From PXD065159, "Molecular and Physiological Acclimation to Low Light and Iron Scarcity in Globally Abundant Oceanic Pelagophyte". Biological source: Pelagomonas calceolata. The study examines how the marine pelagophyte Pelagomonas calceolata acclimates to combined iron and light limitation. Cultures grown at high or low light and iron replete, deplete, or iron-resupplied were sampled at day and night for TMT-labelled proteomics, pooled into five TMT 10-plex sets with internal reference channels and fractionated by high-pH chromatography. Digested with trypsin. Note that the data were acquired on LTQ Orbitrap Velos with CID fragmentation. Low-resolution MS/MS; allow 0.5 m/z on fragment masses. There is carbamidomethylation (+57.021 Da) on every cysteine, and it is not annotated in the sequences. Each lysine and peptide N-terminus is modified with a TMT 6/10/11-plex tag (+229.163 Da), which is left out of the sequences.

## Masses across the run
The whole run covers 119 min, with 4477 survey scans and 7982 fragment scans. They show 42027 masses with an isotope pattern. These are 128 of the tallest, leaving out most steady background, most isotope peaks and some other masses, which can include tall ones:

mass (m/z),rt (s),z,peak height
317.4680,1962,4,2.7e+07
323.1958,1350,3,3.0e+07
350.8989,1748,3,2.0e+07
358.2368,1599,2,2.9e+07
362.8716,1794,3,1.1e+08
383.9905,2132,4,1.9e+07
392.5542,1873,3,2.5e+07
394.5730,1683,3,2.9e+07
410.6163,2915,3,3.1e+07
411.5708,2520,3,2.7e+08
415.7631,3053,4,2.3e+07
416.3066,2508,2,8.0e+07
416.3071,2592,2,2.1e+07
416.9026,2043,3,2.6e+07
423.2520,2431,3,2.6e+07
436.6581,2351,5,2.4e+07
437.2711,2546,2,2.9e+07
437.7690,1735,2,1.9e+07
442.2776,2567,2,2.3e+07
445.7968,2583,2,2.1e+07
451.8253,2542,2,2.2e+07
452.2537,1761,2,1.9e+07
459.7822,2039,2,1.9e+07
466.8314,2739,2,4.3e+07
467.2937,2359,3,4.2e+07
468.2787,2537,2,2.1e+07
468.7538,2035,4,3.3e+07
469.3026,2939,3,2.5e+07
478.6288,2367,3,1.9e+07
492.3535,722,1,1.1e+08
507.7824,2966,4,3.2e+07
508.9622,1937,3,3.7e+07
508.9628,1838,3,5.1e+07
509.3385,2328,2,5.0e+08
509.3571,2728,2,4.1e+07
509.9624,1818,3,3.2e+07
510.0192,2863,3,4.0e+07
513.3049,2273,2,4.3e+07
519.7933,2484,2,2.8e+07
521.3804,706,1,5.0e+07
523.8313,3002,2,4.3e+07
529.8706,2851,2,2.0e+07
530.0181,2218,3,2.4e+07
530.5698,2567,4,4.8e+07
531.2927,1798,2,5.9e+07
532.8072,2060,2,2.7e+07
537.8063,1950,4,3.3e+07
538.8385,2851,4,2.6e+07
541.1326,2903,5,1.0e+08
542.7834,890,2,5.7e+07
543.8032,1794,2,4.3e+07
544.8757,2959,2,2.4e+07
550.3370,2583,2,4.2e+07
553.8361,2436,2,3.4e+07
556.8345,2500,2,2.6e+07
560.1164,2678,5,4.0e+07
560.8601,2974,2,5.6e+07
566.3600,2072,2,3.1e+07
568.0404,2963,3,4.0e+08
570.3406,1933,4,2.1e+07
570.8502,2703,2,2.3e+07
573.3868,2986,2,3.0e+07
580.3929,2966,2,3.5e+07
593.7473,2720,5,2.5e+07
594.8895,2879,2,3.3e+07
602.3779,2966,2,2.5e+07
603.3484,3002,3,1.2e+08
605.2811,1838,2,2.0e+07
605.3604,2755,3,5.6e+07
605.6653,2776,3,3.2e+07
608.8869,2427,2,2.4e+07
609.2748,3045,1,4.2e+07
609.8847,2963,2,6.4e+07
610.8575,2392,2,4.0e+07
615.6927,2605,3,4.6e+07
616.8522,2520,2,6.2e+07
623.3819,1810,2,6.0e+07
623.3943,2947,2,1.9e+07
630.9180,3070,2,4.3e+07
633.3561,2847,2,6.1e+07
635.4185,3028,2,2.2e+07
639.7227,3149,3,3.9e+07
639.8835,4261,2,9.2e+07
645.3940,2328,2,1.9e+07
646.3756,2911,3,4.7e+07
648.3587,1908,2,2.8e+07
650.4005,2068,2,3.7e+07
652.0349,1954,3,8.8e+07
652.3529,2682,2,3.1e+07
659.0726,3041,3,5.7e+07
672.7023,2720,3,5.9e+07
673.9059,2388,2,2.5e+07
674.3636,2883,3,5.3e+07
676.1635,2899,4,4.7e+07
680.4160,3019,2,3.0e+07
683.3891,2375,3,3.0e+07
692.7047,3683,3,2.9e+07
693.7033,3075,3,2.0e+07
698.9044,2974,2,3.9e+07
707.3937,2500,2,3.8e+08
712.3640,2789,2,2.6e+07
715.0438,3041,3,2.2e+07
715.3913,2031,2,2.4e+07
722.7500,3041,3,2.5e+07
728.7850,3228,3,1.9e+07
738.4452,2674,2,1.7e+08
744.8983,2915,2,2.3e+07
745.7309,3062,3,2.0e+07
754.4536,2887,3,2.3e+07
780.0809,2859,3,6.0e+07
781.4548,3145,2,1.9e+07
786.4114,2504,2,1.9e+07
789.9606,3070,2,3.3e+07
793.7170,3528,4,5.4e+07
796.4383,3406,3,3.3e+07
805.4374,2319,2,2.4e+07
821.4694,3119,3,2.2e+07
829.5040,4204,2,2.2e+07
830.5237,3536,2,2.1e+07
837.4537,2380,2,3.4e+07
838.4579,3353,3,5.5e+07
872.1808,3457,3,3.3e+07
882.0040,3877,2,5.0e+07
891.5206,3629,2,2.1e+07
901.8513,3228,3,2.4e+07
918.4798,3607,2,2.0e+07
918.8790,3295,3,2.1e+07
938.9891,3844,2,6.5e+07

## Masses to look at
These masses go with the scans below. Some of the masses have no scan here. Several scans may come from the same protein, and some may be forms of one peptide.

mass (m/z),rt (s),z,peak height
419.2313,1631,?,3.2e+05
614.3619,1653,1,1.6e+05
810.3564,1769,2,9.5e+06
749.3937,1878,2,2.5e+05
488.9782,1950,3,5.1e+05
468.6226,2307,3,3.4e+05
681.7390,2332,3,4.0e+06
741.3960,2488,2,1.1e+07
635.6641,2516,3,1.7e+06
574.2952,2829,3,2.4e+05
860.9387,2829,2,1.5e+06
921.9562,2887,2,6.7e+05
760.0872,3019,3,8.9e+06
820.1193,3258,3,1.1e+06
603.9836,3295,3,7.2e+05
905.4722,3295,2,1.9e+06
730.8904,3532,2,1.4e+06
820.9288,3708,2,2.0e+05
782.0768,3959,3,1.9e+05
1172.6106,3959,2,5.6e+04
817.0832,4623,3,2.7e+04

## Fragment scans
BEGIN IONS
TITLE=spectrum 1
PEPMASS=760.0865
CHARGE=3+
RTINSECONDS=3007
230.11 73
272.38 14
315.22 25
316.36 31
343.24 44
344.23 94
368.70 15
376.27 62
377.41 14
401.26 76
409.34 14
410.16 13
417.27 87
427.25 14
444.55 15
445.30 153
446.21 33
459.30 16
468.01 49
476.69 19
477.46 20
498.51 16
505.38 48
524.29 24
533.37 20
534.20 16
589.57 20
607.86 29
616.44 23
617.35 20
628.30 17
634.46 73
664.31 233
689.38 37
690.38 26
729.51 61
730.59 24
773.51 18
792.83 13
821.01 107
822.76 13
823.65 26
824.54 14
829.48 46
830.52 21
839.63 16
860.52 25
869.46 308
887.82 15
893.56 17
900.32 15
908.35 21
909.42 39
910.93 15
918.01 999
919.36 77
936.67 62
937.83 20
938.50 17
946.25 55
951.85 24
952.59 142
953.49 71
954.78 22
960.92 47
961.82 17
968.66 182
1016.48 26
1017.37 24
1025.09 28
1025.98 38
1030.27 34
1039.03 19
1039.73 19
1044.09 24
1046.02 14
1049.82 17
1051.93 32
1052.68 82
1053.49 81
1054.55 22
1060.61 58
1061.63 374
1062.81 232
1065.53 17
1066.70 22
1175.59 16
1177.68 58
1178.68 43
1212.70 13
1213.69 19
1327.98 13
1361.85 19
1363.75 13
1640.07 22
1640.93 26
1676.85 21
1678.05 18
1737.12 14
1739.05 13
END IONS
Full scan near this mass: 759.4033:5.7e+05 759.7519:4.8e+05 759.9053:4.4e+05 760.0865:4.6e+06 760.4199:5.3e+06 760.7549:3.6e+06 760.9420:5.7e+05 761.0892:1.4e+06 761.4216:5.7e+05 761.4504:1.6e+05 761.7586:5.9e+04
Peaks accounted for: [(376.27, "y1+"), (505.38, "y2+"), (634.46, "y3+"), (1066.70, "y6+"), (1213.69, "y7+"), (664.31, "y8++"), (869.46, "y12++"), (344.23, "b1+"), (445.30, "b2+"), (952.59, "b7+"), (533.37, "b8++"), (1212.70, "b9+"), (616.44, "y3-H2O+"), (417.27, "a2+"), (377.41, "y1+ iso1"), (446.21, "b2+ iso1")]
Best candidate: NTPPPSELFLYREEK
How sure: 99%
From: Urea transporter (PCAL00307_LOCUS14949, A0A7S4A030)

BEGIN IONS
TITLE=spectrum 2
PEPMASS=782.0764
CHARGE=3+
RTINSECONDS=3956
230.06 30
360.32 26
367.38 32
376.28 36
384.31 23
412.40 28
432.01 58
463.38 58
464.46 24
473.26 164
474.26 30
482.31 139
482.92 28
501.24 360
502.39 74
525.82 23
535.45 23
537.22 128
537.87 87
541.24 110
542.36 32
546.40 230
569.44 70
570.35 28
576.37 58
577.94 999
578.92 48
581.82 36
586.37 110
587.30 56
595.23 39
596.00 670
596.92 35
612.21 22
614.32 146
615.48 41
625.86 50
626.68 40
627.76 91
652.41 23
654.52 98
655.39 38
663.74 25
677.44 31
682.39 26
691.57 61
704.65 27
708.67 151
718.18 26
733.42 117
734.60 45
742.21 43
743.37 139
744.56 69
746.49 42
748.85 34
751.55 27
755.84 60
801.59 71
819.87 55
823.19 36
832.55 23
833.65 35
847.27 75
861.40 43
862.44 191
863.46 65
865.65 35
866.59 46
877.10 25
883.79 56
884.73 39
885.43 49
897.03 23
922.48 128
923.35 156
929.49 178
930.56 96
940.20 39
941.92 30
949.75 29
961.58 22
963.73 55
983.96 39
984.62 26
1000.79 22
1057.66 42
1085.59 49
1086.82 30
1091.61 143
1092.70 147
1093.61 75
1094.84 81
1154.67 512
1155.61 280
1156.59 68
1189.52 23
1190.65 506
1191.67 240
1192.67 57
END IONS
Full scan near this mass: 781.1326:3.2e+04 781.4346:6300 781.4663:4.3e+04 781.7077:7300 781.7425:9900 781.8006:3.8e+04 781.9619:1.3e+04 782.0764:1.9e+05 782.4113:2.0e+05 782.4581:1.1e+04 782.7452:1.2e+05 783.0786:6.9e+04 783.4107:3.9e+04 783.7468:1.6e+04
Peaks accounted for: [(501.24, "y5+"), (614.32, "y6+"), (743.37, "y7+"), (929.49, "y8+"), (1154.67, "y11+"), (577.94, "y11++"), (627.76, "y12++"), (473.26, "b2+"), (586.37, "b3+"), (733.42, "b4+"), (862.44, "b5+"), (482.31, "b6++"), (1091.61, "b7+"), (546.40, "b7++"), (1190.65, "b8+"), (596.00, "b8++"), (708.67, "b11++"), (922.48, "b14++"), (474.26, "b2+ iso1"), (502.39, "y5+ iso1"), (587.30, "b3+ iso1"), (615.48, "y6+ iso1"), (734.60, "b4+ iso1"), (744.56, "y7+ iso1"), (863.46, "b5+ iso1"), (930.56, "y8+ iso1"), (1155.61, "y11+ iso1"), (1191.67, "b8+ iso1")]
Best candidate: ENIFETQVPGAWELPSAAR
How sure: 99%
From: 6,7-dimethyl-8-ribityllumazine synthase (PECAL_2P10300, A0A8J2SDS6)

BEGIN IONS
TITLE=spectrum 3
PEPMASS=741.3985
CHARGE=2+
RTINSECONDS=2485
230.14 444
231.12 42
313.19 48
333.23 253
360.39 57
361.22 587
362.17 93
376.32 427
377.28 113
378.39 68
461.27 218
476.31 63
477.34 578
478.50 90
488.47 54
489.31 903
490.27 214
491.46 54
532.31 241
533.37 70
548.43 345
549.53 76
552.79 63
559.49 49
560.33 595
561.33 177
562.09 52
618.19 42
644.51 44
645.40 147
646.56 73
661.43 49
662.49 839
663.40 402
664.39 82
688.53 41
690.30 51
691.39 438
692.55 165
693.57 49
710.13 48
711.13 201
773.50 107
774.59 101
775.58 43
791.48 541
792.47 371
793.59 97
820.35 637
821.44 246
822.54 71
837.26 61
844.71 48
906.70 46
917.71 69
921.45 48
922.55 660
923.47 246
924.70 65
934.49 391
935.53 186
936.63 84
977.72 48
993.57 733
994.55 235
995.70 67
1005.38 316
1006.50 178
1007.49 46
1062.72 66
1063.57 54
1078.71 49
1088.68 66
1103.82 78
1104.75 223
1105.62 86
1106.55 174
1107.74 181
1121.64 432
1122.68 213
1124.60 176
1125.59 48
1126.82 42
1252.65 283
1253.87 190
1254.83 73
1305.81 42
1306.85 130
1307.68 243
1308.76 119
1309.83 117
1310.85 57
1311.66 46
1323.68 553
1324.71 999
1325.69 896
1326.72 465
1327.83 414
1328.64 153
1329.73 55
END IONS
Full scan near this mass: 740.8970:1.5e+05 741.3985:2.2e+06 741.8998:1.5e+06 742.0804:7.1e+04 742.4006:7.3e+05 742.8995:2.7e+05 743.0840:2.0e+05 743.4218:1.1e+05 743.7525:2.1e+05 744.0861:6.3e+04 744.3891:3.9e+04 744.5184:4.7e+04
Peaks accounted for: [(376.32, "y1+"), (477.34, "y2+"), (548.43, "y3+"), (662.49, "y4+"), (791.48, "y5+"), (922.55, "y6+"), (993.57, "y7+"), (1121.64, "y8+"), (361.22, "b1+"), (489.31, "b2+"), (560.33, "b3+"), (691.39, "b4+"), (820.35, "b5+"), (934.49, "b6+"), (1005.38, "b7+"), (1106.55, "b8+"), (644.51, "y4-H2O+"), (645.40, "y4-NH3+"), (773.50, "y5-H2O+"), (1088.68, "b8-H2O+"), (333.23, "a1+"), (461.27, "a2+"), (532.31, "a3+"), (362.17, "b1+ iso1"), (377.28, "y1+ iso1"), (478.50, "y2+ iso1"), (490.27, "b2+ iso1"), (549.53, "y3+ iso1"), (561.33, "b3+ iso1"), (646.56, "y4-NH3+ iso1"), (663.40, "y4+ iso1"), (692.55, "b4+ iso1"), (821.44, "b5+ iso1"), (923.47, "y6+ iso1"), (935.53, "b6+ iso1"), (994.55, "y7+ iso1"), (1006.50, "b7+ iso1"), (1122.68, "y8+ iso1")]
Best candidate: MQAMENATK
How sure: 99%
From: ATP synthase subunit gamma, mitochondrial (PCAL00307_LOCUS1382, A0A7S3ZKM2)

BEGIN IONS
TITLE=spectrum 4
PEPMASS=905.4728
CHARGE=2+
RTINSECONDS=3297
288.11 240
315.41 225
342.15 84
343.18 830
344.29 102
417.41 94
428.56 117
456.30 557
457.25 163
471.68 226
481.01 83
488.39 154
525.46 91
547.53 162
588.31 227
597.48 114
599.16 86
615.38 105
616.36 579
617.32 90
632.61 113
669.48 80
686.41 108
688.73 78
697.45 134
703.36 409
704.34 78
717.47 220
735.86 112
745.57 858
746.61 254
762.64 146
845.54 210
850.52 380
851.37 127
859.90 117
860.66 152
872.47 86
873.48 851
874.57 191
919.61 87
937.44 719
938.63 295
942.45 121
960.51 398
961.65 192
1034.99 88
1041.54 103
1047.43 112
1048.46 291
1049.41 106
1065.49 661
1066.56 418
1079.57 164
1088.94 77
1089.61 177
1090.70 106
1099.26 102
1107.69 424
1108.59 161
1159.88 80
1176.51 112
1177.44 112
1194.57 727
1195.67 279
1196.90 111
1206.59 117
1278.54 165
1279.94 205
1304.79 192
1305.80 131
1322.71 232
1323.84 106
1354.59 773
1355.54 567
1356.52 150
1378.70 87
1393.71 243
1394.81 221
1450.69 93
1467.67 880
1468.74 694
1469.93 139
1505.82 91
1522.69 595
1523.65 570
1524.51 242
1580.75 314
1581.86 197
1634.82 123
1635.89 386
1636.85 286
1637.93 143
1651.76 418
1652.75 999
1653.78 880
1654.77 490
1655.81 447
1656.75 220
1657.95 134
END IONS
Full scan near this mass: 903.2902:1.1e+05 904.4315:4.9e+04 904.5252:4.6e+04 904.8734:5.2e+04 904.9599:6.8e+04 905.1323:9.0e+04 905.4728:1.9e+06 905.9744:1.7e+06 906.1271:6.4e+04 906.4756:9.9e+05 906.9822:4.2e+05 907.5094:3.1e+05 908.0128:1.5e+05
Peaks accounted for: [(288.11, "y2+"), (488.39, "y4+"), (703.36, "y6+"), (850.52, "y7+"), (937.44, "y8+"), (1065.49, "y9+"), (1194.57, "y10+"), (1354.59, "y11+"), (1467.67, "y12+"), (343.18, "b1+"), (456.30, "b2+"), (745.57, "b4+"), (873.48, "b5+"), (960.51, "b6+"), (1107.69, "b7+"), (1322.71, "b9+"), (1393.71, "b10+"), (1522.69, "b11+"), (1635.89, "b12+"), (1048.46, "y9-NH3+"), (1450.69, "y12-NH3+"), (942.45, "b6-H2O+"), (1089.61, "b7-H2O+"), (588.31, "a3+"), (717.47, "a4+"), (845.54, "a5+"), (1079.57, "a7+"), (616.36, "y5+ or b3+"), (1176.51, "y10-H2O+ or b8-H2O+"), (457.25, "b2+ iso1"), (704.34, "y6+ iso1"), (746.61, "b4+ iso1"), (851.37, "y7+ iso1"), (874.57, "b5+ iso1"), (938.63, "y8+ iso1"), (961.65, "b6+ iso1"), (1049.41, "y9-NH3+ iso1"), (1066.56, "y9+ iso1"), (1090.70, "b7-H2O+ iso1"), (1108.59, "b7+ iso1"), (1195.67, "y10+ iso1"), (1323.84, "b9+ iso1"), (1355.54, "y11+ iso1"), (1394.81, "b10+ iso1"), (1468.74, "y12+ iso1"), (1523.65, "b11+ iso1"), (1636.85, "b12+ iso1")]
Best candidate: LLCEQSFSQAELR
How sure: 99%
From: Transmembrane 9 superfamily member (PCAL00307_LOCUS8744, A0A7S4E6B3)

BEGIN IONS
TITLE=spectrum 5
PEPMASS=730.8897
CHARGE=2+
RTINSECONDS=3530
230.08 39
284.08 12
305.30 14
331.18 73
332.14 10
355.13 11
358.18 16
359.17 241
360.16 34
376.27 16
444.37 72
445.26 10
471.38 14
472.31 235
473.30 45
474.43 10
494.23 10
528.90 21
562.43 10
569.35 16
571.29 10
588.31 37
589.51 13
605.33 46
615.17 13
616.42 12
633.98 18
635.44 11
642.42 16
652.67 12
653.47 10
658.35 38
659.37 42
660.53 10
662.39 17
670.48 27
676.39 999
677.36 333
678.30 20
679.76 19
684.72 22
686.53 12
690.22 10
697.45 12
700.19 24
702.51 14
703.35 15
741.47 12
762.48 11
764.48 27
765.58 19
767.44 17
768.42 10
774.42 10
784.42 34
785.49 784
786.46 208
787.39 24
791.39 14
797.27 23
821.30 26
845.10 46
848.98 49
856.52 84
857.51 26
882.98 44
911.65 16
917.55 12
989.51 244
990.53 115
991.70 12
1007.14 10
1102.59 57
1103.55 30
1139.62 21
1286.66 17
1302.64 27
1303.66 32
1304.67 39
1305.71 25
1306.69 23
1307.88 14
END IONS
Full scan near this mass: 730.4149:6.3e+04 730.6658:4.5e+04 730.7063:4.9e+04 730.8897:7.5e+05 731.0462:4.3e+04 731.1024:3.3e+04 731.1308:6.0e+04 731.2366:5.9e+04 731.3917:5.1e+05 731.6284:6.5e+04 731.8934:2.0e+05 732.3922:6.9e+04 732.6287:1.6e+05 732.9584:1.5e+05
Peaks accounted for: [(605.33, "y4+"), (676.39, "y5+"), (989.51, "y8+"), (1102.59, "y9+"), (359.17, "b1+"), (472.31, "b2+"), (670.48, "b4+"), (785.49, "b5+"), (856.52, "b6+"), (1139.62, "b8+"), (588.31, "y4-NH3+"), (658.35, "y5-H2O+"), (659.37, "y5-NH3+"), (331.18, "a1+"), (444.37, "a2+"), (360.16, "b1+ iso1"), (473.30, "b2+ iso1"), (660.53, "y5-NH3+ iso1"), (677.36, "y5+ iso1"), (786.46, "b5+ iso1"), (857.51, "b6+ iso1"), (990.53, "y8+ iso1"), (1103.55, "y9+ iso1")]
Best candidate: EIPTDAPWFR
How sure: 99%
From: Transmembrane 9 superfamily member (PCAL00307_LOCUS8744, A0A7S4E6B3)

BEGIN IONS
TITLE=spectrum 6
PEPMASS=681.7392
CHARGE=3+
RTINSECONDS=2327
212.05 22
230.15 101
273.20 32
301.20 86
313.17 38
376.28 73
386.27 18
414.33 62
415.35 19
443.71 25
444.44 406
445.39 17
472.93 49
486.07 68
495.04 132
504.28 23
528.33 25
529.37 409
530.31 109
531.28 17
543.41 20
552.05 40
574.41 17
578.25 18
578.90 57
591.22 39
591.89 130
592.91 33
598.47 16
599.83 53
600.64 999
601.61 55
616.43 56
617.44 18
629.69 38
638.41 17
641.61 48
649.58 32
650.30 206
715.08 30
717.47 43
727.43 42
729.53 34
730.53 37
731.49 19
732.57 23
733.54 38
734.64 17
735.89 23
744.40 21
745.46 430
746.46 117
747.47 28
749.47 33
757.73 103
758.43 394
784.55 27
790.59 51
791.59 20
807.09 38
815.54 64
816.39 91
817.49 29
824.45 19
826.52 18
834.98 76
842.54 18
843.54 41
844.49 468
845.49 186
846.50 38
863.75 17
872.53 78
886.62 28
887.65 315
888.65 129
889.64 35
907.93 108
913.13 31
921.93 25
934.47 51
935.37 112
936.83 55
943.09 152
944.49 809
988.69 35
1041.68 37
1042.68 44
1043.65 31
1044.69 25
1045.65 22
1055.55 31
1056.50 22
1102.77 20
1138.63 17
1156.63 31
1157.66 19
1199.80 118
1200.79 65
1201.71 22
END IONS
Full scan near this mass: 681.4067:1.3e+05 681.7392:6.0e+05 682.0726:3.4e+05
Peaks accounted for: [(376.28, "y1+"), (733.54, "y2+"), (790.59, "y3+"), (887.65, "y4+"), (444.44, "y4++"), (988.69, "y5+"), (495.04, "y5++"), (1102.77, "y6+"), (552.05, "y6++"), (1199.80, "y7+"), (600.64, "y7++"), (650.30, "y8++"), (758.43, "y10++"), (815.54, "y11++"), (301.20, "b1+"), (414.33, "b2+"), (529.37, "b3+"), (616.43, "b4+"), (745.46, "b5+"), (844.49, "b6+"), (1055.55, "b8+"), (528.33, "b8++"), (1156.63, "b9+"), (727.43, "b5-H2O+"), (273.20, "a1+"), (415.35, "b2+ iso1"), (530.31, "b3+ iso1"), (617.44, "b4+ iso1"), (734.64, "y2+ iso1"), (746.46, "b5+ iso1"), (791.59, "y3+ iso1"), (845.49, "b6+ iso1"), (888.65, "y4+ iso1"), (1056.50, "b8+ iso1"), (1157.66, "b9+ iso1"), (1200.79, "y7+ iso1")]
Best candidate: AIDSEVPNTPGKK
How sure: 99%
From: CCT-beta (PECAL_2P28440, A0A8J2SFG9)

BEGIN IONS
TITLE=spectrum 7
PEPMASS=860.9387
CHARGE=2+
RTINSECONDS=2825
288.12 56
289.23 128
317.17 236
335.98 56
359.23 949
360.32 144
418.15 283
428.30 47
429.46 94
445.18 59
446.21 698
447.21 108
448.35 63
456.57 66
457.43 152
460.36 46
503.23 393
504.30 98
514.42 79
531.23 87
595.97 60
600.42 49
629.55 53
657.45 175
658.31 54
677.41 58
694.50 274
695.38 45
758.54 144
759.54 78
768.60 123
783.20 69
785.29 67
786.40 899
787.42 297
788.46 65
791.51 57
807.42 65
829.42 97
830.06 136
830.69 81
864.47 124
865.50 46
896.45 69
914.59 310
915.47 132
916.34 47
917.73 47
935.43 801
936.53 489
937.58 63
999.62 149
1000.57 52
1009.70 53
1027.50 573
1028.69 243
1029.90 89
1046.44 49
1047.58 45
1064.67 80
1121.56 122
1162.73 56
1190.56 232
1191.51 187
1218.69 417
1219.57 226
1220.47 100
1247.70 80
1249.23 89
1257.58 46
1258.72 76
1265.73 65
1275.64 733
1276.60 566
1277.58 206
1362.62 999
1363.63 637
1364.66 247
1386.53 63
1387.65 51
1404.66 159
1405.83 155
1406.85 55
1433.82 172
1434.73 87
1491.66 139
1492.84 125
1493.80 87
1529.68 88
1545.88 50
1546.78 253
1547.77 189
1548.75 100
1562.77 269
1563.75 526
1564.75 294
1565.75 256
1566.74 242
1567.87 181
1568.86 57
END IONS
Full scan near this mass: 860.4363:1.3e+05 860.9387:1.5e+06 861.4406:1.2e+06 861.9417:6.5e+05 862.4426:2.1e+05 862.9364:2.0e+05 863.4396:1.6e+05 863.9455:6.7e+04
Peaks accounted for: [(288.12, "y2+"), (359.23, "y3+"), (531.23, "y5+"), (807.42, "y7+"), (864.47, "y8+"), (935.43, "y9+"), (1064.67, "y10+"), (1121.56, "y11+"), (1218.69, "y12+"), (1275.64, "y13+"), (1404.66, "y14+"), (317.17, "b1+"), (446.21, "b2+"), (503.23, "b3+"), (600.42, "b4+"), (657.45, "b5+"), (786.40, "b6+"), (914.59, "b8+"), (1027.50, "b9+"), (1190.56, "b10+"), (1247.70, "b11+"), (1362.62, "b12+"), (1546.78, "b14+"), (677.41, "y6-NH3+"), (1046.44, "y10-H2O+"), (1257.58, "y13-H2O+"), (428.30, "b2-H2O+"), (896.45, "b8-H2O+"), (289.23, "a1+"), (418.15, "a2+"), (829.42, "a7+"), (360.32, "y3+ iso1"), (447.21, "b2+ iso1"), (504.30, "b3+ iso1"), (658.31, "b5+ iso1"), (787.42, "b6+ iso1"), (865.50, "y8+ iso1"), (915.47, "b8+ iso1"), (936.53, "y9+ iso1"), (1028.69, "b9+ iso1"), (1191.51, "b10+ iso1"), (1219.57, "y12+ iso1"), (1276.60, "y13+ iso1"), (1363.63, "b12+ iso1"), (1405.83, "y14+ iso1"), (1547.77, "b14+ iso1")]
Best candidate: SEGPGEAGLYGDALR
How sure: 99%
From: Uncharacterized protein (PECAL_6P20890, A0A8J2SZA0)

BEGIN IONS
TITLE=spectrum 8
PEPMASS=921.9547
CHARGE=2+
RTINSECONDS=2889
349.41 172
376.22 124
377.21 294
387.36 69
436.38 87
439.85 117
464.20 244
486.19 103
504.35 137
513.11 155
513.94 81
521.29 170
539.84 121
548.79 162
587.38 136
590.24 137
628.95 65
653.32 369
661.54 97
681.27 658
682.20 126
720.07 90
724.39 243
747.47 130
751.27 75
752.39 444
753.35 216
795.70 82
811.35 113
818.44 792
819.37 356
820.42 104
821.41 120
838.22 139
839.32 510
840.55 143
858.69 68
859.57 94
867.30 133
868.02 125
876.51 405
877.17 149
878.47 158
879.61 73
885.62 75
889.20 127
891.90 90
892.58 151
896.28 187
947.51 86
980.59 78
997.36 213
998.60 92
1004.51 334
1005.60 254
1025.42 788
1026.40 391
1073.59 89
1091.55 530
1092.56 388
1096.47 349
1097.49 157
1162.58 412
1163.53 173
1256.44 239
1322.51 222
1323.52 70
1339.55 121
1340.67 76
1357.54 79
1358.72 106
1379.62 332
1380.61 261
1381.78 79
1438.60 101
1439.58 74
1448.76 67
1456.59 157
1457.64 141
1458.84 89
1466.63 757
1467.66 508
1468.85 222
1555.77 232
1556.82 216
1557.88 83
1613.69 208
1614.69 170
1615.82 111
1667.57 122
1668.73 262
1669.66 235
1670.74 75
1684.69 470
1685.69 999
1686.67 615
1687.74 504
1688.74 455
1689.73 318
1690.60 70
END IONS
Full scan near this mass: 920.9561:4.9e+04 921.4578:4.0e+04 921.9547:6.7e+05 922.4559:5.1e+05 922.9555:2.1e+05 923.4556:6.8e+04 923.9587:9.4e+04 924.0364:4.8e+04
Peaks accounted for: [(387.36, "y3+"), (486.19, "y4+"), (587.38, "y5+"), (747.47, "y6+"), (818.44, "y7+"), (947.51, "y8+"), (1004.51, "y9+"), (1091.55, "y10+"), (1162.58, "y11+"), (1322.51, "y12+"), (1379.62, "y13+"), (1466.63, "y14+"), (377.21, "b1+"), (464.20, "b2+"), (521.29, "b3+"), (681.27, "b4+"), (752.39, "b5+"), (839.32, "b6+"), (896.28, "b7+"), (1025.42, "b8+"), (1096.47, "b9+"), (1256.44, "b10+"), (1357.54, "b11+"), (1456.59, "b12+"), (1555.77, "b13+"), (1668.73, "b14+"), (1448.76, "y14-H2O+"), (821.41, "b6-H2O+"), (878.47, "b7-H2O+"), (1339.55, "b11-H2O+"), (1438.60, "b12-H2O+"), (436.38, "a2+"), (653.32, "a4+"), (724.39, "a5+"), (811.35, "a6+"), (682.20, "b4+ iso1"), (753.35, "b5+ iso1"), (819.37, "y7+ iso1"), (879.61, "b7-H2O+ iso1"), (1005.60, "y9+ iso1"), (1026.40, "b8+ iso1"), (1092.56, "y10+ iso1"), (1097.49, "b9+ iso1"), (1163.53, "y11+ iso1"), (1323.52, "y12+ iso1"), (1340.67, "b11-H2O+ iso1"), (1380.61, "y13+ iso1"), (1439.58, "b12-H2O+ iso1"), (1457.64, "b12+ iso1"), (1467.66, "y14+ iso1"), (1556.82, "b13+ iso1"), (1669.66, "b14+ iso1")]
Best candidate: FSGCASGEACTVVLR
How sure: 99%
From: CCT-beta (PECAL_2P28440, A0A8J2SFG9)

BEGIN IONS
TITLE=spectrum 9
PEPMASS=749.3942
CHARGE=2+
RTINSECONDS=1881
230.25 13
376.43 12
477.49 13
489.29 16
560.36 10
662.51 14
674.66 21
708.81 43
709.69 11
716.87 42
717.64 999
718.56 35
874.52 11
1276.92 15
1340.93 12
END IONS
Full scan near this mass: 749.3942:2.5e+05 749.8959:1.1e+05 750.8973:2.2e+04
Against scan 3, the neutral mass is about 15.99 Da heavier. Shared peaks include scan 3's b2+, b3+, y1+ and y2+.
Peaks accounted for: [(376.43, "y1+"), (477.49, "y2+"), (489.29, "b2+"), (560.36, "b3+")]
Best candidate: MQAM(ox)ENATK
How sure: 90%
From: ATP synthase subunit gamma, mitochondrial (PCAL00307_LOCUS1382, A0A7S3ZKM2)

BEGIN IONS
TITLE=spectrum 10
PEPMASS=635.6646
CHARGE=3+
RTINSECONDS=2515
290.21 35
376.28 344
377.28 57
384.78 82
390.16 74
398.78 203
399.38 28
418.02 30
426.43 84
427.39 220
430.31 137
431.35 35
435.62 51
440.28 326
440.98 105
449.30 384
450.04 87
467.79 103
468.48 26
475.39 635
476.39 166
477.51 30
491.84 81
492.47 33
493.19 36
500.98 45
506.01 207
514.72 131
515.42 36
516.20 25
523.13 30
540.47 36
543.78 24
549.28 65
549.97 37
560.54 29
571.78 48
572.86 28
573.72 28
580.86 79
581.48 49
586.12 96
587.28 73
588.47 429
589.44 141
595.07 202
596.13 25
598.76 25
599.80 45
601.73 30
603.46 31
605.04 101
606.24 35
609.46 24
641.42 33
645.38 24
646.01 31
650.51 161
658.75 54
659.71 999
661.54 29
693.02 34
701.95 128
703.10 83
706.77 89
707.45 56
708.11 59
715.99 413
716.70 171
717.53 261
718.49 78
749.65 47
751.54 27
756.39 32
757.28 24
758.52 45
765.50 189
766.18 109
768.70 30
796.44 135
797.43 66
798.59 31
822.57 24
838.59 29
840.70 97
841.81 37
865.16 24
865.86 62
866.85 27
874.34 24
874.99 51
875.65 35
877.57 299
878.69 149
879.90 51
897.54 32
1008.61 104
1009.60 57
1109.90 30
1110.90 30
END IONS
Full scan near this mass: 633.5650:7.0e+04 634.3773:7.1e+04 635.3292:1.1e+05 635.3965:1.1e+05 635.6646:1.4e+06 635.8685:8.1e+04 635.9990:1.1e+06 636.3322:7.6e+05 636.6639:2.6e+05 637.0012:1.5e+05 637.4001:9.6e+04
Peaks accounted for: [(376.28, "y1+"), (475.39, "y2+"), (588.47, "y3+"), (717.53, "y4+"), (877.57, "y5+"), (1008.61, "y6+"), (758.52, "y11++"), (390.16, "b1+"), (796.44, "b5+"), (398.78, "b5++"), (897.54, "b6+"), (449.30, "b6++"), (514.72, "b7++"), (595.07, "b8++"), (715.99, "b10++"), (765.50, "b11++"), (641.42, "b4-H2O+"), (440.28, "y9+++ or b6-H2O++"), (506.01, "b7-H2O++ or y11+++"), (650.51, "b9-H2O++ or y9-H2O++"), (659.71, "y9++ or b9++"), (377.28, "y1+ iso1"), (476.39, "y2+ iso1"), (589.44, "y3+ iso1"), (718.49, "y4+ iso1"), (797.43, "b5+ iso1"), (878.69, "y5+ iso1"), (1009.60, "y6+ iso1")]
Best candidate: CPTAHTMCEIVK
How sure: 99%
From: Urea transporter (PCAL00307_LOCUS14949, A0A7S4A030)

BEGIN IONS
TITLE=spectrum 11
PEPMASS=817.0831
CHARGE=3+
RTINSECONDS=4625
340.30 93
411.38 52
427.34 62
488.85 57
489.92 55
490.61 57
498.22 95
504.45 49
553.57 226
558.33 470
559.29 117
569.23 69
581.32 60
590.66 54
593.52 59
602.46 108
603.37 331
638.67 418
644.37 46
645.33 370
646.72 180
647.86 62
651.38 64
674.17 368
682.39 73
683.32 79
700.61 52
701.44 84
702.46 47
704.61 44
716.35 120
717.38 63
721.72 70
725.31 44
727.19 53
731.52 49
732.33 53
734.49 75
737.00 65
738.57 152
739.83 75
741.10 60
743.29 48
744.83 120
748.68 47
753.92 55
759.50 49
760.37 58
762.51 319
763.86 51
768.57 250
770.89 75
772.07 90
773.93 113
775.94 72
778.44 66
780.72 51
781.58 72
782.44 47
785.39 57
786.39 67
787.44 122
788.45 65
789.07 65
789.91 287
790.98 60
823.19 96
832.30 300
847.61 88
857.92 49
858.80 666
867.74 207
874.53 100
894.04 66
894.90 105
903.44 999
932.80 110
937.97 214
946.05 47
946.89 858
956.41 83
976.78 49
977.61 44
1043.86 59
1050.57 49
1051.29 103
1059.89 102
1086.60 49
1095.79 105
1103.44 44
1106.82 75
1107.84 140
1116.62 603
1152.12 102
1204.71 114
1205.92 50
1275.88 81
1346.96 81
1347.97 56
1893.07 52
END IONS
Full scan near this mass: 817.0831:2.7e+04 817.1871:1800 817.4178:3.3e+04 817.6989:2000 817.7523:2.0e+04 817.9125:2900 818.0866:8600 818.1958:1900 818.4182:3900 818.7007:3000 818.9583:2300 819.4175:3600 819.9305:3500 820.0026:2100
Peaks accounted for: [(558.33, "y5+"), (645.33, "y6+"), (716.35, "y7+"), (787.44, "y8+"), (874.53, "y9+"), (1103.44, "y11+"), (734.49, "b4+"), (847.61, "b5+"), (553.57, "b7++"), (1204.71, "b8+"), (1275.88, "b9+"), (638.67, "b9++"), (674.17, "b10++"), (731.52, "b11++"), (832.30, "b13++"), (867.74, "b14++"), (903.44, "b15++"), (946.89, "b16++"), (1059.89, "b18++"), (823.19, "b13-H2O++"), (858.80, "b14-H2O++"), (894.04, "b15-H2O++"), (1050.57, "b18-H2O++"), (937.97, "b16-H2O++ or b16-NH3++"), (559.29, "y5+ iso1"), (717.38, "y7+ iso1")]
Best candidate: FLPFIEQ(deam)VAADNSAASPEIAE
How sure: 85%
Also possible: something else, probability 15%
From: Cyanate lyase C-terminal domain-containing protein (PCAL00307_LOCUS7140, A0A7S3ZS37)

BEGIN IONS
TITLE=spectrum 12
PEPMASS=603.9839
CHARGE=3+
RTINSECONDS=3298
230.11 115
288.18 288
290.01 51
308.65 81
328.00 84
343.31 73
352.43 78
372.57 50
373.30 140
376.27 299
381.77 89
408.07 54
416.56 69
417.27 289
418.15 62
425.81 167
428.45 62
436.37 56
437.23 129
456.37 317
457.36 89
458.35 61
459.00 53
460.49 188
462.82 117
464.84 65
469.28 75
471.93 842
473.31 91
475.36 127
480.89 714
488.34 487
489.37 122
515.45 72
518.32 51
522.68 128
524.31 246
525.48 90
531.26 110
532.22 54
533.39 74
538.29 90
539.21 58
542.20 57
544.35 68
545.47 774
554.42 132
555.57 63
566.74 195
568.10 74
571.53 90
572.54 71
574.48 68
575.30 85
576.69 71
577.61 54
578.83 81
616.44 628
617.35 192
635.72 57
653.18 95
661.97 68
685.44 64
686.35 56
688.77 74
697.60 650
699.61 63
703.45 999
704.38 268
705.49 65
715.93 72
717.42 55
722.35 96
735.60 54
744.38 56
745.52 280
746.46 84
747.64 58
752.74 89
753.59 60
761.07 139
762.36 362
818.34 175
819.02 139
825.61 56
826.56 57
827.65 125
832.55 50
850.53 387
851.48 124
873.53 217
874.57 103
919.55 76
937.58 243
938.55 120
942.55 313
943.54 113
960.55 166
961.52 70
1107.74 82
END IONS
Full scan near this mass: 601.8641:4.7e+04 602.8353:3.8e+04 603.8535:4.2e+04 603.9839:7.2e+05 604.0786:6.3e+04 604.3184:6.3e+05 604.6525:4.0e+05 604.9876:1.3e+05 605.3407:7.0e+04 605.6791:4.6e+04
The same neutral mass as scan 4, in a different charge state and at about the same time. The peaks in common include scan 4's b5+, b6+, b7+, y2+, y4+, y6+, y7+ and y8+.
Peaks accounted for: [(288.18, "y2+"), (417.27, "y3+"), (488.34, "y4+"), (703.45, "y6+"), (352.43, "y6++"), (850.53, "y7+"), (425.81, "y7++"), (937.58, "y8+"), (469.28, "y8++"), (533.39, "y9++"), (343.31, "b1+"), (456.37, "b2+"), (745.52, "b4+"), (873.53, "b5+"), (960.55, "b6+"), (480.89, "b6++"), (1107.74, "b7+"), (554.42, "b7++"), (661.97, "b9++"), (697.60, "b10++"), (762.36, "b11++"), (685.44, "y6-H2O+"), (919.55, "y8-H2O+"), (942.55, "b6-H2O+"), (471.93, "b6-H2O++"), (545.47, "b7-H2O++"), (428.45, "a2+"), (616.44, "y5+ or b3+"), (418.15, "y3+ iso1"), (457.36, "b2+ iso1"), (489.37, "y4+ iso1"), (704.38, "y6+ iso1"), (746.46, "b4+ iso1"), (851.48, "y7+ iso1"), (874.57, "b5+ iso1"), (938.55, "y8+ iso1"), (943.54, "b6-H2O+ iso1"), (961.52, "b6+ iso1")]
Best candidate: LLCEQSFSQAELR
How sure: 99%
From: Transmembrane 9 superfamily member (PCAL00307_LOCUS8744, A0A7S4E6B3)

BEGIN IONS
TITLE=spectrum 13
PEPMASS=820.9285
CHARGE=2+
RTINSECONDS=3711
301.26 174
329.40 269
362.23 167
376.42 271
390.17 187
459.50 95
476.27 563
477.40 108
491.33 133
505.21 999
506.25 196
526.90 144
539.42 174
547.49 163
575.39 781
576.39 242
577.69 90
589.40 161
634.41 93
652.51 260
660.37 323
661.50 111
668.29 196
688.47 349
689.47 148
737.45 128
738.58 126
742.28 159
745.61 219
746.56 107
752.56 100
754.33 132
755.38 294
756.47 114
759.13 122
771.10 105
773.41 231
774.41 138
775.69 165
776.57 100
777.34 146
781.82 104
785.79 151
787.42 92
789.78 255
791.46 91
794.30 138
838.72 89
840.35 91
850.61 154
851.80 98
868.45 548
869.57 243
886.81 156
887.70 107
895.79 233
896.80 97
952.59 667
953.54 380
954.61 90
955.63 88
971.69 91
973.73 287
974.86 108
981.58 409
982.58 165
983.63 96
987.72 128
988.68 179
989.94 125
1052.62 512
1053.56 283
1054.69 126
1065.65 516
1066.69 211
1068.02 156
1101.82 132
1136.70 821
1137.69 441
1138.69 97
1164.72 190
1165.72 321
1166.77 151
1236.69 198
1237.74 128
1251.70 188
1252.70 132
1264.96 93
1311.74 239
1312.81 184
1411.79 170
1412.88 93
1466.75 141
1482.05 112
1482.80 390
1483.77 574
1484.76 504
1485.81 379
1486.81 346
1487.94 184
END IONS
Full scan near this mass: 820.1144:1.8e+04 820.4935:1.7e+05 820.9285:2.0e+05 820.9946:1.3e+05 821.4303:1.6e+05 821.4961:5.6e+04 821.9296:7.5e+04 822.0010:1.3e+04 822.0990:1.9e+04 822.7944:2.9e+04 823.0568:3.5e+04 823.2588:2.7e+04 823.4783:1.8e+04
Peaks accounted for: [(476.27, "y4+"), (589.40, "y5+"), (660.37, "y6+"), (773.41, "y7+"), (973.73, "y9+"), (1136.70, "y10+"), (1251.70, "y11+"), (390.17, "b1+"), (505.21, "b2+"), (668.29, "b3+"), (755.38, "b4+"), (868.45, "b5+"), (981.58, "b6+"), (1052.62, "b7+"), (1165.72, "b8+"), (1236.69, "b9+"), (1466.75, "b11+"), (737.45, "b4-H2O+"), (362.23, "a1+"), (477.40, "y4+ iso1"), (506.25, "b2+ iso1"), (661.50, "y6+ iso1"), (774.41, "y7+ iso1"), (974.86, "y9+ iso1"), (982.58, "b6+ iso1"), (1053.56, "b7+ iso1"), (1137.69, "y10+ iso1"), (1166.77, "b8+ iso1"), (1237.74, "b9+ iso1"), (1252.70, "y11+ iso1")]
Best candidate: CDYSLLALATER
How sure: 99%
From: Uncharacterized protein (PECAL_6P20890, A0A8J2SZA0)

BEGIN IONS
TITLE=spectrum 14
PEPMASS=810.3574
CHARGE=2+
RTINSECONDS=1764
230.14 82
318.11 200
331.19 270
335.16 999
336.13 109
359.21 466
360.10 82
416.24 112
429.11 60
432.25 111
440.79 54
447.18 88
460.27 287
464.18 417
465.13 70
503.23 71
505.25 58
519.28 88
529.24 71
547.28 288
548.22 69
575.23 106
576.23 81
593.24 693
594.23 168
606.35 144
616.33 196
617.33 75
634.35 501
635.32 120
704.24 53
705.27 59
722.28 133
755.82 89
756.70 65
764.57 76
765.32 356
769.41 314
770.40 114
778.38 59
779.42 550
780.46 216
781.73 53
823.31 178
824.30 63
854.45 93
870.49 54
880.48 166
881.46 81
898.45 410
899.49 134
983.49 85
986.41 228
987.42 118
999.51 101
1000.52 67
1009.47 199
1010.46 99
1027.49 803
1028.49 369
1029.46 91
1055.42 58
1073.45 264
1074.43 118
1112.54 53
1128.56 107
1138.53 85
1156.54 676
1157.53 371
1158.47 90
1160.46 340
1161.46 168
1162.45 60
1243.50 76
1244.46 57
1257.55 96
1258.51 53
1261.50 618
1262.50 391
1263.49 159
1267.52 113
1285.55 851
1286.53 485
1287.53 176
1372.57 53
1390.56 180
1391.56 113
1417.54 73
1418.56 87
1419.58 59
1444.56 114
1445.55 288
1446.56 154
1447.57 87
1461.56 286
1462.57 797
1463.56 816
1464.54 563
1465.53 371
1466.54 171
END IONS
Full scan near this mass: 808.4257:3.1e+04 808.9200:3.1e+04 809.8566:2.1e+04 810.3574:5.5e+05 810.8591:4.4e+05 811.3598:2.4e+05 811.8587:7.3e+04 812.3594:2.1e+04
Peaks accounted for: [(335.16, "y2+"), (464.18, "y3+"), (593.24, "y4+"), (722.28, "y5+"), (823.31, "y6+"), (986.41, "y7+"), (1073.45, "y8+"), (1160.46, "y9+"), (1261.50, "y10+"), (359.21, "b1+"), (460.27, "b2+"), (547.28, "b3+"), (634.35, "b4+"), (898.45, "b6+"), (1027.49, "b7+"), (1156.54, "b8+"), (1285.55, "b9+"), (1445.55, "b10+"), (318.11, "y2-NH3+"), (447.18, "y3-NH3+"), (575.23, "y4-H2O+"), (704.24, "y5-H2O+"), (705.27, "y5-NH3+"), (1055.42, "y8-H2O+"), (1243.50, "y10-H2O+"), (529.24, "b3-H2O+"), (616.33, "b4-H2O+"), (779.42, "b5-H2O+"), (880.48, "b6-H2O+"), (1009.47, "b7-H2O+"), (1138.53, "b8-H2O+"), (1267.52, "b9-H2O+"), (331.19, "a1+"), (432.25, "a2+"), (519.28, "a3+"), (606.35, "a4+"), (870.49, "a6+"), (999.51, "a7+"), (1128.56, "a8+"), (1257.55, "a9+"), (1417.54, "a10+"), (360.10, "b1+ iso1"), (465.13, "y3+ iso1"), (548.22, "b3+ iso1"), (594.23, "y4+ iso1"), (635.32, "b4+ iso1"), (780.46, "b5-H2O+ iso1"), (824.30, "y6+ iso1"), (881.46, "b6-H2O+ iso1"), (899.49, "b6+ iso1"), (987.42, "y7+ iso1"), (1010.46, "b7-H2O+ iso1"), (1028.49, "b7+ iso1"), (1074.43, "y8+ iso1"), (1157.53, "b8+ iso1"), (1161.46, "y9+ iso1"), (1262.50, "y10+ iso1"), (1286.53, "b9+ iso1"), (1446.56, "b10+ iso1")]
Best candidate: ETSSYTEEECR
How sure: 99%
From: Urea transporter (PCAL00307_LOCUS14949, A0A7S4A030)

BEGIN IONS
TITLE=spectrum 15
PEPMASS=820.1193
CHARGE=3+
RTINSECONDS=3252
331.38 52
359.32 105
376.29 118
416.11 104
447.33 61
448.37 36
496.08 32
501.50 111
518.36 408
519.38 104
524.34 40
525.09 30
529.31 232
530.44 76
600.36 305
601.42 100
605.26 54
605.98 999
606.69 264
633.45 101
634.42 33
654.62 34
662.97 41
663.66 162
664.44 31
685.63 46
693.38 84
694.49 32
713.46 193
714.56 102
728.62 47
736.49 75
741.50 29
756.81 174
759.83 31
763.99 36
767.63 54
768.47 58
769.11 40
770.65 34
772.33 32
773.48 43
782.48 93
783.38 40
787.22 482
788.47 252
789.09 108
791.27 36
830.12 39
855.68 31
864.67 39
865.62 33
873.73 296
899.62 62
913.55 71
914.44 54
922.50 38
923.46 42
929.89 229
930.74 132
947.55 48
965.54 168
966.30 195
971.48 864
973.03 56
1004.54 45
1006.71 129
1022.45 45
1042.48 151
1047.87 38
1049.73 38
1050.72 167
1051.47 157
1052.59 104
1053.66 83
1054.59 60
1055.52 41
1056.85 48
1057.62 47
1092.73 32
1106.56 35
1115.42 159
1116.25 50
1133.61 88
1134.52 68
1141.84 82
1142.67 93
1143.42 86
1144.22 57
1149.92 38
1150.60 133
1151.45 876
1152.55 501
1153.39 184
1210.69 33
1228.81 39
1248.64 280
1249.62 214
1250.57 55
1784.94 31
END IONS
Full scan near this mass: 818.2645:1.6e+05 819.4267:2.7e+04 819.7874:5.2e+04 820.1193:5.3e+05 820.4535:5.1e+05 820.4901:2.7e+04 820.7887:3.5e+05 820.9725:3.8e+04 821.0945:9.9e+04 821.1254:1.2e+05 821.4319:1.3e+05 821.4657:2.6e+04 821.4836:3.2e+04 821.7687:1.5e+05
Peaks accounted for: [(376.29, "y1+"), (447.33, "y2+"), (518.36, "y3+"), (633.45, "y4+"), (524.34, "y6++"), (1210.69, "y7+"), (605.98, "y7++"), (663.66, "y8++"), (756.81, "y10++"), (830.12, "y11++"), (873.73, "y12++"), (929.89, "y13++"), (965.54, "y14++"), (1050.72, "y16++"), (359.32, "b1+"), (416.11, "b2+"), (529.31, "b3+"), (600.36, "b4+"), (713.46, "b5+"), (947.55, "b7+"), (1004.54, "b8+"), (1133.61, "b9+"), (1248.64, "b10+"), (913.55, "b13++"), (971.48, "b14++"), (1006.71, "b15++"), (782.48, "b6-H2O+"), (519.38, "y3+ iso1"), (530.44, "b3+ iso1"), (601.42, "b4+ iso1"), (634.42, "y4+ iso1"), (714.56, "b5+ iso1"), (783.38, "b6-H2O+ iso1"), (1134.52, "b9+ iso1"), (1249.62, "b10+ iso1")]
Best candidate: EGLALSFGEDYGKDAAK
How sure: 99%
From: Uncharacterized protein (PECAL_6P20890, A0A8J2SZA0)

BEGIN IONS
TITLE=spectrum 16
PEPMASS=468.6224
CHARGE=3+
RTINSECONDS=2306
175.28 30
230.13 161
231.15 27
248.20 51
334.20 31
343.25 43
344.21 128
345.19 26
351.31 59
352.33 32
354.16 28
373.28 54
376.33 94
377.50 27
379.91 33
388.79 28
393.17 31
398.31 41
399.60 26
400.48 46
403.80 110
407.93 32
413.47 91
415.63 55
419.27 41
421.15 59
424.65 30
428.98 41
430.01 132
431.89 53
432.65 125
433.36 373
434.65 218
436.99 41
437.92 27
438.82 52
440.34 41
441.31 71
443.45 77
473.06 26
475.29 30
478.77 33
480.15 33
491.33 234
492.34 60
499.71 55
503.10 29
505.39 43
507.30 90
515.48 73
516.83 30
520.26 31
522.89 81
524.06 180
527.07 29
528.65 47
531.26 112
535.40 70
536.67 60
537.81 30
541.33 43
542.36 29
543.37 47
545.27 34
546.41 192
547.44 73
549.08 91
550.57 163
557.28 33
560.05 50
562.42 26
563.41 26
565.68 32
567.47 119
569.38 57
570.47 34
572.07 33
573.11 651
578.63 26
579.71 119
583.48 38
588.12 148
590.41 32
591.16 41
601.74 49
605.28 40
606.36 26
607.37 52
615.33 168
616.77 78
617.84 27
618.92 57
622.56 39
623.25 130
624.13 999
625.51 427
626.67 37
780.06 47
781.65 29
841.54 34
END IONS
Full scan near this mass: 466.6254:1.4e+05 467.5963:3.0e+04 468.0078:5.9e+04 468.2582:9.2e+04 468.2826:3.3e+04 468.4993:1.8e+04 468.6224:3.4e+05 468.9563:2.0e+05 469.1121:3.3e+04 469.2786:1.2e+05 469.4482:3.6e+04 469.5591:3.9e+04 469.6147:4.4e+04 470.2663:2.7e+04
Peaks accounted for: [(376.33, "y1+"), (433.36, "y2+"), (546.41, "y3+"), (531.26, "y7++"), (344.21, "b1+"), (491.33, "b2+"), (430.01, "b5++"), (377.50, "y1+ iso1"), (492.34, "b2+ iso1"), (547.44, "y3+ iso1")]
Best candidate: NFPNRLGK
How sure: 99%
From: Aconitate hydratase B (PCAL00307_LOCUS7771, A0A7S3ZSJ6)

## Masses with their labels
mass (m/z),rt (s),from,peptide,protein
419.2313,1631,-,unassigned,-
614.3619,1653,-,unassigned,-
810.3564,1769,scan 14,ETSSYTEEECR,Urea transporter (A0A7S4A030)
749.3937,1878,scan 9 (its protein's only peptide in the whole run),MQAM(ox)ENATK,"ATP synthase subunit gamma, mitochondrial (A0A7S3ZKM2) (rests on one peptide)"
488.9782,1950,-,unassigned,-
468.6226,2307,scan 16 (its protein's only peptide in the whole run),NFPNRLGK,Aconitate hydratase B (A0A7S3ZSJ6) (rests on one peptide)
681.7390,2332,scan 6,AIDSEVPNTPGKK,CCT-beta (A0A8J2SFG9)
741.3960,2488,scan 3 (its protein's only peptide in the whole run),MQAMENATK,"ATP synthase subunit gamma, mitochondrial (A0A7S3ZKM2) (rests on one peptide)"
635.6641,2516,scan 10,CPTAHTMCEIVK,Urea transporter (A0A7S4A030)
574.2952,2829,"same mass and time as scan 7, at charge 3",SEGPGEAGLYGDALR,Uncharacterized protein (A0A8J2SZA0)
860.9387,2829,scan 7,SEGPGEAGLYGDALR,Uncharacterized protein (A0A8J2SZA0)
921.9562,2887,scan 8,FSGCASGEACTVVLR,CCT-beta (A0A8J2SFG9)
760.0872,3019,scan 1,NTPPPSELFLYREEK,Urea transporter (A0A7S4A030)
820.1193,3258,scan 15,EGLALSFGEDYGKDAAK,Uncharacterized protein (A0A8J2SZA0)
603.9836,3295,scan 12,LLCEQSFSQAELR,Transmembrane 9 superfamily member (A0A7S4E6B3)
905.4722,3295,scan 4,LLCEQSFSQAELR,Transmembrane 9 superfamily member (A0A7S4E6B3)
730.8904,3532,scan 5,EIPTDAPWFR,Transmembrane 9 superfamily member (A0A7S4E6B3)
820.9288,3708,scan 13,CDYSLLALATER,Uncharacterized protein (A0A8J2SZA0)
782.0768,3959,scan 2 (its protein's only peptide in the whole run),ENIFETQVPGAWELPSAAR,"6,7-dimethyl-8-ribityllumazine synthase (A0A8J2SDS6) (rests on one peptide)"
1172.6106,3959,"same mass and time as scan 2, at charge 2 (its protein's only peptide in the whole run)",ENIFETQVPGAWELPSAAR,"6,7-dimethyl-8-ribityllumazine synthase (A0A8J2SDS6) (rests on one peptide)"
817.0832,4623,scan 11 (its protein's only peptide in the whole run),FLPFIEQ(deam)VAADNSAASPEIAE,Cyanate lyase C-terminal domain-containing protein (A0A7S3ZS37) (rests on one peptide)

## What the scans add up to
- Scans 1, 10 and 14: 3 peptides of Urea transporter (PCAL00307_LOCUS14949, A0A7S4A030). These scans cover residues 163-174, 276-286 and 314-328 of its 740 residues.
- Scans 4, 5 and 12: 2 peptides of Transmembrane 9 superfamily member (PCAL00307_LOCUS8744, A0A7S4E6B3). These scans cover residues 94-106 and 437-446 of its 591 residues.
- Scans 6 and 8: 2 peptides of CCT-beta (PECAL_2P28440, A0A8J2SFG9). These scans cover residues 356-370 and 414-426 of its 525 residues.
- Scans 7, 13 and 15: 3 peptides of Uncharacterized protein (PECAL_6P20890, A0A8J2SZA0). These scans cover residues 182-196, 225-236 and 373-389 of its 510 residues.